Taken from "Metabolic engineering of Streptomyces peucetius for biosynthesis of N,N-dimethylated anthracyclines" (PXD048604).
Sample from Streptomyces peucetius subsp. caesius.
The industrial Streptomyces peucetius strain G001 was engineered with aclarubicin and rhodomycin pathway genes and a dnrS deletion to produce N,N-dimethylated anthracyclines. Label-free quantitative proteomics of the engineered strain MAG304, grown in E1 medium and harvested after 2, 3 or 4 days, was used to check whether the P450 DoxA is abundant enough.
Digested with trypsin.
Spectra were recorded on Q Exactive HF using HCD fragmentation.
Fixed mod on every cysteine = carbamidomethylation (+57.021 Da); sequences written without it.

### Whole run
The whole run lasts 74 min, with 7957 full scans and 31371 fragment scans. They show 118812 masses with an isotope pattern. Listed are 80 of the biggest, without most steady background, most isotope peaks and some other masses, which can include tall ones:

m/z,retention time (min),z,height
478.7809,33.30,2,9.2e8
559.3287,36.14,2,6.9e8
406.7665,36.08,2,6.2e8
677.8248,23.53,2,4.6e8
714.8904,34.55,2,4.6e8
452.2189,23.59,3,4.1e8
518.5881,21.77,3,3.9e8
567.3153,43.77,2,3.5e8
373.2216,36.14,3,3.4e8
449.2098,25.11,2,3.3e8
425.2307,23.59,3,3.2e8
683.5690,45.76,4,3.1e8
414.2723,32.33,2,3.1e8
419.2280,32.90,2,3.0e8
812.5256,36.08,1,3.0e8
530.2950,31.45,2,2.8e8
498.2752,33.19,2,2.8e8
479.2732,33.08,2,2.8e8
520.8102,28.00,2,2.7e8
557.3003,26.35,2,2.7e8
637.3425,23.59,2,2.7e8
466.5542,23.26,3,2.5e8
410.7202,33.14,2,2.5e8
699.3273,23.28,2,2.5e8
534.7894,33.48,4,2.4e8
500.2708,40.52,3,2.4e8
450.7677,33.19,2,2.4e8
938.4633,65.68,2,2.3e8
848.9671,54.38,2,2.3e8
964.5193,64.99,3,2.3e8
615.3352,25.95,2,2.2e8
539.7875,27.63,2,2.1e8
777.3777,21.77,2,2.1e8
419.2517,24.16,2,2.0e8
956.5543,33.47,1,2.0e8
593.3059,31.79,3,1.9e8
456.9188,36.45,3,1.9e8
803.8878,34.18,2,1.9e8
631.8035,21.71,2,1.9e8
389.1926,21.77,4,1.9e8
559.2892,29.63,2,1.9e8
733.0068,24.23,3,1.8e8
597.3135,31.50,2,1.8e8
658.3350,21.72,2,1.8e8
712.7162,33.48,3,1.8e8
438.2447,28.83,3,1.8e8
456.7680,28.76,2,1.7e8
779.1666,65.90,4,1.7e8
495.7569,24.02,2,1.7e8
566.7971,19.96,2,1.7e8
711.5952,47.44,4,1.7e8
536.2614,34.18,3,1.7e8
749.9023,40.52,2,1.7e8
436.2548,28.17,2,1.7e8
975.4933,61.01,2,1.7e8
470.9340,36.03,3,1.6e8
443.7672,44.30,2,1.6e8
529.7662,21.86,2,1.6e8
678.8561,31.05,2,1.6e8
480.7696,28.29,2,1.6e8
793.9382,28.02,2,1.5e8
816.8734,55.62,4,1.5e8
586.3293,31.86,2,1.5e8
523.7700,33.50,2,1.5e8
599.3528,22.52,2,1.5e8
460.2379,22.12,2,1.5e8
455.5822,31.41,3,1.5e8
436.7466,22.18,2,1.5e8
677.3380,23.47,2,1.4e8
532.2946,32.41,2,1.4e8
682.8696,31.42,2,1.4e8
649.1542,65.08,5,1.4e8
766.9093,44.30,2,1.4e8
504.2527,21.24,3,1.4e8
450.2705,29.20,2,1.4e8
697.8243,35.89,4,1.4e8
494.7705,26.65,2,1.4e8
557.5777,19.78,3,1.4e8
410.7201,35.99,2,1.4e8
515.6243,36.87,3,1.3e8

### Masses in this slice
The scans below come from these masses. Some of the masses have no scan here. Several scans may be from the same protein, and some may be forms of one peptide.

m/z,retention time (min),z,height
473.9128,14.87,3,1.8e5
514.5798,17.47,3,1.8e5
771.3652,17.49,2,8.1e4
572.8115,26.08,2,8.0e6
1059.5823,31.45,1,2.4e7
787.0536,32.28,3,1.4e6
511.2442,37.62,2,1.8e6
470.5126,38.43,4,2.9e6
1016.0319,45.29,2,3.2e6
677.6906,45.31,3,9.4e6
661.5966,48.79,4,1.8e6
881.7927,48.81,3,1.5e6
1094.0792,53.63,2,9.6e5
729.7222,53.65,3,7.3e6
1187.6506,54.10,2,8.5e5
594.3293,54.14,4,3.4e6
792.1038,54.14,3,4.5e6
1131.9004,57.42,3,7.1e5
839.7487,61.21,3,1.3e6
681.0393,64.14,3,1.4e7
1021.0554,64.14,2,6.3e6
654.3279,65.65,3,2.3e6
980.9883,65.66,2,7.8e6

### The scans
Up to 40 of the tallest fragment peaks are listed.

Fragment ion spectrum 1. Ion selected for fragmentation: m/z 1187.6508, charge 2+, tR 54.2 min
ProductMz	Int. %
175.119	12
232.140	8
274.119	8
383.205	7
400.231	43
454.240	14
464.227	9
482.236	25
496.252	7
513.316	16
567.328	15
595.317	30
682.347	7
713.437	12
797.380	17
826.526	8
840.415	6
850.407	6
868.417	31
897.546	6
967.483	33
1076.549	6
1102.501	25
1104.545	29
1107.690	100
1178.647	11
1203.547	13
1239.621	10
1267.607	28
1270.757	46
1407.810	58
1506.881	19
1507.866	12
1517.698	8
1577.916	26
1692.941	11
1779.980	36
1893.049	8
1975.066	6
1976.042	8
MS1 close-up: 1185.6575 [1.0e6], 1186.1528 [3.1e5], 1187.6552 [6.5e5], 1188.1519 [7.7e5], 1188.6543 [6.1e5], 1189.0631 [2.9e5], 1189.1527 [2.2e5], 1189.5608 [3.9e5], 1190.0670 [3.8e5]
Identified fragments:
ion	m/z
y(1)	175.119
y(4)-NH3	383.205
y(4)	400.231
a(5)	454.240
b(5)-H2O	464.227
b(5)	482.236
y(5)	513.316
a(6)	567.328
b(6)	595.317
b(7)	682.347
y(7)	713.437
b(8)	797.380
b(9)-H2O	850.407
b(9)	868.417
y(9)	897.546
b(10)	967.483
a(11)	1076.549
b(11)	1104.545
y(11)	1107.690
precursor-H2O 2+	1178.647
a(12)	1239.621
b(12)	1267.607
y(12)	1270.757
y(13)	1407.810
y(14)	1506.881
y(15)	1577.916
y(16)	1692.941
y(17)	1779.980
y(18)	1893.049
b(19)	1975.066
Suggested sequence: VTGSHISDAVHYPLALTVLPGAR
Match confidence: 0.99

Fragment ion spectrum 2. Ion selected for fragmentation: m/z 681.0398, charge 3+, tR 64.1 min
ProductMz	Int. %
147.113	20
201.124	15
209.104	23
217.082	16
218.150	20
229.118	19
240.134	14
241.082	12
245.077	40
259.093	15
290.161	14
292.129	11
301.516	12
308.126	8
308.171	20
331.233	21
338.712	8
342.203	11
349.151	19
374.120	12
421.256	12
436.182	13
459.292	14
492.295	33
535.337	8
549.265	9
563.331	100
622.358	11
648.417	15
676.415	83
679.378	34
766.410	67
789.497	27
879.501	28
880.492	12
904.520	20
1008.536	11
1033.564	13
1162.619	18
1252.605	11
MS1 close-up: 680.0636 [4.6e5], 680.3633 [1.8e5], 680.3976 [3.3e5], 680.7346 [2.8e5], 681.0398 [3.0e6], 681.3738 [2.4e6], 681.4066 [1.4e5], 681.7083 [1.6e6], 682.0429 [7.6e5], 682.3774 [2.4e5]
Identified fragments:
ion	m/z
y(1)	147.113
y(2)-NH3	201.124
b(2)	209.104
int. DE-CO	217.082
y(2)	218.150
int. LD	229.118
int. EE-H2O	241.082
int. DE	245.077
int. EE	259.093
b(3)-H2O	290.161
int. YQ	292.129
int. SGY	308.126
b(3)	308.171
y(3)	331.233
b(7) 2+	338.712
int. LLD	342.203
int. GYQ	349.151
int. DEE	374.120
b(4)	421.256
int. SGYQ	436.182
y(4)	459.292
b(5)	492.295
a(6)	535.337
b(6)	563.331
y(5)	622.358
a(7)	648.417
b(7)	676.415
y(6)	679.378
y(7)	766.410
b(8)	789.497
y(8)	879.501
b(9)	904.520
y(9)	1008.536
b(10)	1033.564
b(11)	1162.619
y(11)	1252.605
Suggested sequence: HAVLAALLDEELSGYQLAK
Match confidence: 0.99

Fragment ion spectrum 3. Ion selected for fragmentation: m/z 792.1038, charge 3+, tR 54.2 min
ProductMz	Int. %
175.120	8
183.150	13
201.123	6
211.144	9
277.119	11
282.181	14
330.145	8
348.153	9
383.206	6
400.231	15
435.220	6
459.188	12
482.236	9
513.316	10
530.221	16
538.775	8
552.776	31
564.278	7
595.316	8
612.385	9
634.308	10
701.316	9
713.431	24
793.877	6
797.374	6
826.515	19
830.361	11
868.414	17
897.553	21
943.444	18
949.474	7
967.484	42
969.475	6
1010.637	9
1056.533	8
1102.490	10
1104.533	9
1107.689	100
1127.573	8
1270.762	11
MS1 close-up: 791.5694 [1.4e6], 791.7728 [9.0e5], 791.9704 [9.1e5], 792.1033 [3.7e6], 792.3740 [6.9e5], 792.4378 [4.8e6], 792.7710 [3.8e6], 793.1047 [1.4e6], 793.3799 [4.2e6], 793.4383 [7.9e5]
Same neutral mass as scan 1, at another charge and at about the same time. Shared peaks include that scan's b(10), y(1), y(4), y(5), y(7), y(9), y(11) and y(12).
Identified fragments:
ion	m/z
y(1)	175.120
int. PL-CO	183.150
b(2)	201.123
int. PL	211.144
int. PLA	282.181
y(4)-NH3	383.206
y(4)	400.231
b(5)	482.236
y(5)	513.316
b(11) 2+	552.776
b(6)	595.316
y(6)	612.385
b(12) 2+	634.308
y(7)	713.431
b(8)	797.374
y(8)	826.515
b(9)	868.414
y(9)	897.553
b(10)-H2O	949.474
b(10)	967.484
y(10)	1010.637
y(11)	1107.689
y(12)	1270.762
Suggested sequence: VTGSHISDAVHYPLALTVLPGAR
Match confidence: 0.99

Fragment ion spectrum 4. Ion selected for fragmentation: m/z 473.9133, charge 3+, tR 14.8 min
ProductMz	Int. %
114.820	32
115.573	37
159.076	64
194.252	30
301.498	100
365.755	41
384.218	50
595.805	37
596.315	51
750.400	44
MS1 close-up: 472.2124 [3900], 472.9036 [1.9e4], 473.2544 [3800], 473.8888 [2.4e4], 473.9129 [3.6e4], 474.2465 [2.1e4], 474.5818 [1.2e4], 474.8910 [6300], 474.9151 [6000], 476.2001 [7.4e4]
Identified fragments:
ion	m/z
b(2)	159.076
y(7) 2+	384.218
y(12) 2+	595.805
y(5)-NH3	596.315
y(7)-NH3	750.400
Suggested sequence: TGAGTGHAPGANRPR
Match confidence: 0.60
Other possibilities: other, 0.40

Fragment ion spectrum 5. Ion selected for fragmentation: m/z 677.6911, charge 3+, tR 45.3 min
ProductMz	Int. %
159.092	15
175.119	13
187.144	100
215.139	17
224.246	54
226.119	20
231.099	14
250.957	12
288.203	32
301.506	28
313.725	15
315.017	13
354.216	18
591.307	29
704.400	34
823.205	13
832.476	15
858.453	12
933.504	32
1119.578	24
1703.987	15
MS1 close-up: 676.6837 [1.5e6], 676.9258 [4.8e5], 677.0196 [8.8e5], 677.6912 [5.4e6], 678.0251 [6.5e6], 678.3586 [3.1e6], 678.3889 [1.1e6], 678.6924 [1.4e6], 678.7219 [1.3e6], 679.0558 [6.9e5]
Identified fragments:
ion	m/z
imm. W	159.092
y(1)	175.119
a(2)	187.144
b(2)	215.139
int. PQ	226.119
int. TE	231.099
y(2)	288.203
int. PQK	354.216
y(5)	591.307
y(6)	704.400
y(14) 2+	858.453
y(8)	933.504
y(9)	1119.578
Suggested sequence: TLTENPQKWTQLSSEIR
Match confidence: 0.99

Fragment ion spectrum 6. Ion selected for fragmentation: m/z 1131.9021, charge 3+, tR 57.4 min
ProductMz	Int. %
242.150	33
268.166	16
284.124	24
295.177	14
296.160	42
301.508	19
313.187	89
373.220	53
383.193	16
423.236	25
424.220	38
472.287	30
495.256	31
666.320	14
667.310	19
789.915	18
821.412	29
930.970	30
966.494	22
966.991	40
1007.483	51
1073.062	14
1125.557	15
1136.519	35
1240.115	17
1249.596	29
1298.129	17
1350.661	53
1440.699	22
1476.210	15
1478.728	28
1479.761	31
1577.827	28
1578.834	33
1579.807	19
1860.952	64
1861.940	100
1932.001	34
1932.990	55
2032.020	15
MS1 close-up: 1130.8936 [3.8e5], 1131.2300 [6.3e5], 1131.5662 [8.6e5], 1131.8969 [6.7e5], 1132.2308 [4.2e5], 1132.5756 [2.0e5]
Identified fragments:
ion	m/z
int. LQ	242.150
int. VAP	268.166
int. PAD	284.124
b(3)-H2O	295.177
b(3)-NH3	296.160
b(3)	313.187
y(3)	373.220
int. PADV	383.193
b(4)-H2O	423.236
b(4)-NH3	424.220
y(4)	472.287
b(5)-NH3	495.256
b(7)-H2O	666.320
b(7)-NH3	667.310
y(7)	821.412
y(17) 2+	930.970
y(18) 2+	966.494
y(18) 2+ isotope	966.991
y(9)	1007.483
y(10)	1136.519
y(23) 2+	1240.115
y(11)	1249.596
y(12)	1350.661
y(13)	1478.728
y(14)	1577.827
y(14) isotope	1578.834
y(17)	1860.952
y(17) isotope	1861.940
y(18)	1932.001
y(18) isotope	1932.990
Suggested sequence: QALQAGDIDGYDLVAPADVKTLEGEGYEVPTR at M+3
Match confidence: 0.90

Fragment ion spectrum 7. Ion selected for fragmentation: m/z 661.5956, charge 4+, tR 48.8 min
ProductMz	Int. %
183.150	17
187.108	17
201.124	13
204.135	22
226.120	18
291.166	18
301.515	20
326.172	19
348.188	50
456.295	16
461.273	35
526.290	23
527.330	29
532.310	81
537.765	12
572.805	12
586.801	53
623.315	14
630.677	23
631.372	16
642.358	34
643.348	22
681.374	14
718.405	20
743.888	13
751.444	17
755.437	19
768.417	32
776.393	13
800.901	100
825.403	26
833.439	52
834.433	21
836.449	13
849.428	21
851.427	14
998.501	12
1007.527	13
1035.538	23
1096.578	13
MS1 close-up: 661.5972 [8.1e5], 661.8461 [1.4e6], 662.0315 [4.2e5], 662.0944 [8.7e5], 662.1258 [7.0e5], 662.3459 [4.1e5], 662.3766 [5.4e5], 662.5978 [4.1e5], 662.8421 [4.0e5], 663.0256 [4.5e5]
Identified fragments:
ion	m/z
y(2)-NH3	187.108
y(2)	204.135
y(3)	291.166
int. DPL	326.172
y(4)	348.188
y(5)	461.273
y(6)	532.310
b(10) 2+	586.801
y(7)	631.372
b(11) 2+	643.348
y(8)	718.405
b(14) 2+	800.901
b(7)	825.403
y(9)	833.439
b(15) 2+	849.428
b(18)-NH3 2+	998.501
b(9)	1035.538
Suggested sequence: LRHETGMPIHIAEDPLDSVALGSGK
Match confidence: 0.99
Probably co-isolated: AVRLPVDRRPTGEEIAELDAALPR [z=4] - y(4) 456.295, y(5) 527.330, y(6) 642.358, b(7) 751.444, y(7) 755.437

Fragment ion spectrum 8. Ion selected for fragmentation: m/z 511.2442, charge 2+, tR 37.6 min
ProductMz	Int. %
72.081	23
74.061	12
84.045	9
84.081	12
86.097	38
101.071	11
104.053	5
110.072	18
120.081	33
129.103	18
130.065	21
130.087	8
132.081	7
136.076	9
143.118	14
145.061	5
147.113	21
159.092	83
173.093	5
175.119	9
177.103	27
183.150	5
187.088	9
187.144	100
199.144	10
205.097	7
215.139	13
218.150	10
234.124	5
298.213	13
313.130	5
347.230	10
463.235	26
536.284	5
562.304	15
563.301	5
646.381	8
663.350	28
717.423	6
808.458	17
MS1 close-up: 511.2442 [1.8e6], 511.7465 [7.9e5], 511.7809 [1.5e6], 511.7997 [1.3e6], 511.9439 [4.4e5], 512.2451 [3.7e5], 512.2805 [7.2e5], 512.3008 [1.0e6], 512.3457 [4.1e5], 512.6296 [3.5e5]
Identified fragments:
ion	m/z
imm. V	72.081
imm. T	74.061
imm. K-NH3	84.081
imm. M	104.053
y(1)-H2O	129.103
y(1)-NH3	130.087
a(2)	145.061
y(1)	147.113
imm. W	159.092
y(2)	218.150
y(5)	463.235
y(6)	562.304
y(7)	663.350
Suggested sequence: DGWTVGGMAK
Match confidence: 0.99

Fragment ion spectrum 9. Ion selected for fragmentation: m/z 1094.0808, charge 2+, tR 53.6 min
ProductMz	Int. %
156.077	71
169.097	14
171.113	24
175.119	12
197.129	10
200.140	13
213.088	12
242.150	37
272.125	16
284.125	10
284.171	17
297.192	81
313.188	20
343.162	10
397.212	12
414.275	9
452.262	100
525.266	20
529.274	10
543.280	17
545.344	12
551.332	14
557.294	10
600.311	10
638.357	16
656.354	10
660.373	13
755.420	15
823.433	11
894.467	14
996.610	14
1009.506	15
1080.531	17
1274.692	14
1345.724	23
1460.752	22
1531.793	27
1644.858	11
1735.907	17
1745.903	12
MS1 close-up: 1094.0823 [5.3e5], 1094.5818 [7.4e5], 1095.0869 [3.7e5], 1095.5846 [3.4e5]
Identified fragments:
ion	m/z
y(1)	156.077
int. PA	169.097
b(2)	171.113
int. VP	197.129
int. AK	200.140
b(3)	242.150
int. AAE	272.125
y(2)	284.171
int. PAK	297.192
b(4)	313.188
y(4)	452.262
b(6)-H2O	525.266
b(6)	543.280
y(5)	551.332
b(7)-H2O	638.357
b(7)	656.354
y(7)	755.420
y(9)	996.610
y(11)	1274.692
y(12)	1345.724
y(13)	1460.752
y(14)	1531.793
y(15)	1644.858
b(17)	1735.907
y(16)	1745.903
Suggested sequence: AVAAETLADAYDKLGFVPAKH
Match confidence: 0.99

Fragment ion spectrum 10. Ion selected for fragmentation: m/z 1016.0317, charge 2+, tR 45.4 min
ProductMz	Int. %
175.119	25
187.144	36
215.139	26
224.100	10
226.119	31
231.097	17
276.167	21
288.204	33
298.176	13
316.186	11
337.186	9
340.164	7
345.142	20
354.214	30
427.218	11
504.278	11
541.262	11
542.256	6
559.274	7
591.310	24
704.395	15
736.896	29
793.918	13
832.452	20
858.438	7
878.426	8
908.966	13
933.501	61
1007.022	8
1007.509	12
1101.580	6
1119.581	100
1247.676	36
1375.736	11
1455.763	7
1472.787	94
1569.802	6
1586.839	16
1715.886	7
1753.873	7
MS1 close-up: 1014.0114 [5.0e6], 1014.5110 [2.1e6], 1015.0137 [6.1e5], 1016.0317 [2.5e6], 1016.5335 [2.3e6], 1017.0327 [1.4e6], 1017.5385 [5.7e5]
The same neutral mass as scan 5, in a different charge state and at about the same time. Shared peaks include scan 5's b(2), y(1), y(2), y(5), y(6), y(8), y(9) and y(14) 2+.
Identified fragments:
ion	m/z
y(1)	175.119
a(2)	187.144
b(2)	215.139
int. PQ	226.119
int. TE	231.097
y(2)	288.204
b(3)-H2O	298.176
b(3)	316.186
int. NPQ	340.164
int. TEN	345.142
int. PQK	354.214
b(4)-H2O	427.218
y(4)	504.278
b(5)-H2O	541.262
b(5)	559.274
y(5)	591.310
y(6)	704.395
y(12) 2+	736.896
y(13) 2+	793.918
y(7)	832.452
y(14) 2+	858.438
y(15) 2+	908.966
y(8)	933.501
precursor-H2O 2+	1007.022
precursor-NH3 2+	1007.509
y(9)-H2O	1101.580
y(9)	1119.581
y(10)	1247.676
y(11)	1375.736
y(12)-NH3	1455.763
y(12)	1472.787
y(13)-NH3	1569.802
y(13)	1586.839
y(14)	1715.886
Suggested sequence: TLTENPQKWTQLSSEIR
Match confidence: 0.99

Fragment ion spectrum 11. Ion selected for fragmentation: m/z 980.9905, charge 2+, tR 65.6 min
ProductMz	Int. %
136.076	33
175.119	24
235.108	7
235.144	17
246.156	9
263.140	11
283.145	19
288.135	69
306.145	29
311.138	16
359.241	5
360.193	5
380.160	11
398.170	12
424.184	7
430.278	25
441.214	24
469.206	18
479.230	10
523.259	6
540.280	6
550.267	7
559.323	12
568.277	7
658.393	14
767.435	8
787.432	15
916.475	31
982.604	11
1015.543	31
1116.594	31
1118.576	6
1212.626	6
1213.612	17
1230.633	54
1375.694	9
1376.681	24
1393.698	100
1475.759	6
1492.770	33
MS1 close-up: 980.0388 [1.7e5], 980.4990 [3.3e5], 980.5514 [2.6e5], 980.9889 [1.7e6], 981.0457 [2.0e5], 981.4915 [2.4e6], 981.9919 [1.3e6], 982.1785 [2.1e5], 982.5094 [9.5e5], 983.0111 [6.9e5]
Identified fragments:
ion	m/z
imm. Y	136.076
y(1)	175.119
int. SF	235.108
int. YV-CO	235.144
y(2)	246.156
int. YV	263.140
int. FY-CO	283.145
b(3)-H2O	288.135
b(3)	306.145
int. FY	311.138
y(3)	359.241
int. SFY-H2O	380.160
int. SFY	398.170
y(4)	430.278
a(4)	441.214
b(4)	469.206
a(5)	540.280
b(5)-H2O	550.267
y(5)	559.323
b(5)	568.277
y(6)	658.393
y(7)	787.432
y(8)	916.475
y(9)	1015.543
y(10)	1116.594
y(11)-H2O	1212.626
y(11)-NH3	1213.612
y(11)	1230.633
y(12)-H2O	1375.694
y(12)-NH3	1376.681
y(12)	1393.698
y(13)	1492.770
Suggested sequence: ASFYVYNTVEEVEALAR
Match confidence: 0.99

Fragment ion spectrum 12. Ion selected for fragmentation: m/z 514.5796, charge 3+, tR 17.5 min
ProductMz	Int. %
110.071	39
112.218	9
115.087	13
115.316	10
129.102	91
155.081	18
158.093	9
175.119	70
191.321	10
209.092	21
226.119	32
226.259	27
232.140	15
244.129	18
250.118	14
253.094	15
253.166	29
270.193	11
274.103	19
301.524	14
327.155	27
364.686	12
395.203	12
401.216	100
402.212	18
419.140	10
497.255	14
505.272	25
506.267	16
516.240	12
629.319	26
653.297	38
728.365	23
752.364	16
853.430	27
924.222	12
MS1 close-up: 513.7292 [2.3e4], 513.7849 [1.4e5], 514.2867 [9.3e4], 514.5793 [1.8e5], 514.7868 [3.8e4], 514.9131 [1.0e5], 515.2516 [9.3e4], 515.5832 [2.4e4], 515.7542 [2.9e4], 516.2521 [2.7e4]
Identified fragments:
ion	m/z
imm. H	110.071
y(1)-NH3	158.093
y(1)	175.119
b(2)-H2O	226.119
b(2)	244.129
int. HD	253.094
int. SDA	274.103
y(5) 2+	327.155
y(3)	401.216
y(4)	516.240
y(5)	653.297
y(6)	752.364
y(7)	853.430
Suggested sequence: DKSDAATTVHDPER
Match confidence: 0.98

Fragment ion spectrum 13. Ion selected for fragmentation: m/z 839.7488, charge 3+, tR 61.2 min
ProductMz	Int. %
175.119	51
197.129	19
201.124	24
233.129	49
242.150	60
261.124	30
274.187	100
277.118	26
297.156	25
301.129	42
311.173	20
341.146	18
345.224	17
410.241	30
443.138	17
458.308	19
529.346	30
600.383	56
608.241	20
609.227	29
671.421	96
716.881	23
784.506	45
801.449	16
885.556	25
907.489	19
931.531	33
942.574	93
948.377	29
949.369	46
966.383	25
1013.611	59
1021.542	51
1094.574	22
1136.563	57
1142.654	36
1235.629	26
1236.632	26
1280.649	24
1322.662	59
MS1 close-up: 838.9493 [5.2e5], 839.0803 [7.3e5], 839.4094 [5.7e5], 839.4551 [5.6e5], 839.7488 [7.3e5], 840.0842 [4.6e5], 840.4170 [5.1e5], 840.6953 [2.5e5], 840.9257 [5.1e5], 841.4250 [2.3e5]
Identified fragments:
ion	m/z
y(1)	175.119
int. PY-CO	233.129
int. PY	261.124
y(2)	274.187
int. FE	277.118
int. DPAG	341.146
y(3)	345.224
y(4)	458.308
y(5)	529.346
y(6)	600.383
b(6)-H2O	608.241
b(6)-NH3	609.227
y(7)	671.421
y(8)	784.506
y(9)	885.556
y(10)	942.574
b(10)-H2O	948.377
b(10)-NH3	949.369
b(10)	966.383
y(11)	1013.611
y(12)	1142.654
Suggested sequence: QSASHDPAGDPYFEAGTLAAALAVR at M+2
Match confidence: 0.99

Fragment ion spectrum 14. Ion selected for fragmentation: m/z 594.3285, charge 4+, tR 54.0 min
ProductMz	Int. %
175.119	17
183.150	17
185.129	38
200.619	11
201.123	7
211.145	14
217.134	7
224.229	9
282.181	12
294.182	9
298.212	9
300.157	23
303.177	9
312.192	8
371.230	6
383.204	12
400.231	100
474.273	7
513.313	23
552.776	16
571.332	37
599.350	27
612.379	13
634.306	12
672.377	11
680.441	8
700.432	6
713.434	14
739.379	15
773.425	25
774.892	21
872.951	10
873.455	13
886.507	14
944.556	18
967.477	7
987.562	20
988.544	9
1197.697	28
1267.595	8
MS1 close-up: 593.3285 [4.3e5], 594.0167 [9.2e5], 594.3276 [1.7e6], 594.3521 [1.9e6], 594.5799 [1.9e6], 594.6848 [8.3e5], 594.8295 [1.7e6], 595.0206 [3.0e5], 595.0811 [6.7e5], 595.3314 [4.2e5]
Same neutral mass as scan 1, in a different charge state and at about the same time. Shared peaks include scan 1's b(10), b(12), y(1), y(4), y(5) and y(7).
Identified fragments:
ion	m/z
y(1)	175.119
int. PL-CO	183.150
y(4) 2+	200.619
b(2)	201.123
int. PL	211.145
int. PLA	282.181
y(3)	303.177
y(4)-NH3	383.204
y(4)	400.231
y(5)	513.313
b(11) 2+	552.776
y(6)	612.379
b(12) 2+	634.306
y(7)	713.434
b(14) 2+	739.379
b(15) 2+	774.892
b(17)-H2O 2+	872.951
b(17)-H2O 2+ isotope	873.455
b(10)	967.477
b(12)	1267.595
Suggested sequence: VTGSHISDAVHYPLALTVLPGAR
Match confidence: 0.99
Probably co-isolated: ALLADVPLTLTTPGGGKR [z=3] - b(2) 185.129, b(3) 298.212, y(6) 571.332, y(7) 672.377, y(8) 773.425, y(9) 886.507, y(10) 987.562, y(12) 1197.697

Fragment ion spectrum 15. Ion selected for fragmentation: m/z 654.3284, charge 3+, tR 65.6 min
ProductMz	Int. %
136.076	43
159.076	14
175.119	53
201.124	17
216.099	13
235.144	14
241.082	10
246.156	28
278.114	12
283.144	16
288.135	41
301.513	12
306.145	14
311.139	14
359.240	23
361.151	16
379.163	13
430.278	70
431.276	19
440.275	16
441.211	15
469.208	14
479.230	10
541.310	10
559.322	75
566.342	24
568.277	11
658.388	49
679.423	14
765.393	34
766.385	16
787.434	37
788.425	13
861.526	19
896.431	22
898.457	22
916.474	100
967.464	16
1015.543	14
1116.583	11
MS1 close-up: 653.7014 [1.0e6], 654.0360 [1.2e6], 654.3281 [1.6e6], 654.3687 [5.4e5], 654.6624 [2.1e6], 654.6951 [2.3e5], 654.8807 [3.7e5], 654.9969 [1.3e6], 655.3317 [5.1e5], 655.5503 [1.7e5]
Same neutral mass as scan 11, in a different charge state and at about the same time. Recurring here: scan 11's y(3), y(4), y(5), y(6), y(7), y(8), y(9) and y(10).
Identified fragments:
ion	m/z
imm. Y	136.076
b(2)	159.076
y(1)	175.119
int. TV	201.124
int. NT	216.099
y(2)	246.156
int. YN	278.114
int. FY-CO	283.144
b(3)-H2O	288.135
b(3)	306.145
int. FY	311.139
y(3)	359.240
int. YNT-H2O	361.151
int. YNT	379.163
y(4)	430.278
a(4)	441.211
b(4)	469.208
y(5)-H2O	541.310
y(5)	559.322
b(5)	568.277
y(6)	658.388
y(7)	787.434
y(8)-H2O	898.457
y(8)	916.474
y(9)	1015.543
y(10)	1116.583
Suggested sequence: ASFYVYNTVEEVEALAR
Match confidence: 0.99
Probably co-isolated: RIPAQLVTLAMGFTGIDR [z=3] - b(5) 566.342, b(6) 679.423, y(7) 765.393, y(8) 896.431, y(9) 967.464

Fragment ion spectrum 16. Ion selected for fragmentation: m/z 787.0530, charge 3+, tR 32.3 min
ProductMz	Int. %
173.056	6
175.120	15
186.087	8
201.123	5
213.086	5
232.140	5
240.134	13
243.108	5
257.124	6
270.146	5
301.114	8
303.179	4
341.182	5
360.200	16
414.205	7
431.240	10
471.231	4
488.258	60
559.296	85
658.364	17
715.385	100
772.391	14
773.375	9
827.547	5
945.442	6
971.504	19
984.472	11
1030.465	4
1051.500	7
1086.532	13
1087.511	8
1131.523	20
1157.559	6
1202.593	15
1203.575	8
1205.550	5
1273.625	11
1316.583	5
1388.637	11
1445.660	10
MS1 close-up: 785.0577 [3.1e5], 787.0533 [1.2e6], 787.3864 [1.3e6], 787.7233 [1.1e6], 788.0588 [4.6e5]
Identified fragments: -
Suggested sequence: no peptide assigned

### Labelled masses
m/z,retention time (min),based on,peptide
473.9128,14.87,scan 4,TGAGTGHAPGANRPR (uncertain)
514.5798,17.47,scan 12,DKSDAATTVHDPER
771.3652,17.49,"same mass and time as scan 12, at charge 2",DKSDAATTVHDPER
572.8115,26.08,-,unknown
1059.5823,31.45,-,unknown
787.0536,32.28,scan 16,unknown
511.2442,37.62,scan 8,DGWTVGGMAK
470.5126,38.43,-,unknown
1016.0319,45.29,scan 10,TLTENPQKWTQLSSEIR
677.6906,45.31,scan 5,TLTENPQKWTQLSSEIR
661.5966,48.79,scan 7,LRHETGMPIHIAEDPLDSVALGSGK
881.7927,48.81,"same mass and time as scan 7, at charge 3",LRHETGMPIHIAEDPLDSVALGSGK
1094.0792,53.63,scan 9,AVAAETLADAYDKLGFVPAKH
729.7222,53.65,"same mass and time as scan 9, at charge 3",AVAAETLADAYDKLGFVPAKH
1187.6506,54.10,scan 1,VTGSHISDAVHYPLALTVLPGAR
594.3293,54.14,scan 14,VTGSHISDAVHYPLALTVLPGAR
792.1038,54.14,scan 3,VTGSHISDAVHYPLALTVLPGAR
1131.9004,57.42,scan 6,QALQAGDIDGYDLVAPADVKTLEGEGYEVPTR at M+3
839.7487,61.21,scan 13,QSASHDPAGDPYFEAGTLAAALAVR at M+2
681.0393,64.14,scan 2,HAVLAALLDEELSGYQLAK
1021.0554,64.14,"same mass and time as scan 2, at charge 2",HAVLAALLDEELSGYQLAK
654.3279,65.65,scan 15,ASFYVYNTVEEVEALAR
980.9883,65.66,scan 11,ASFYVYNTVEEVEALAR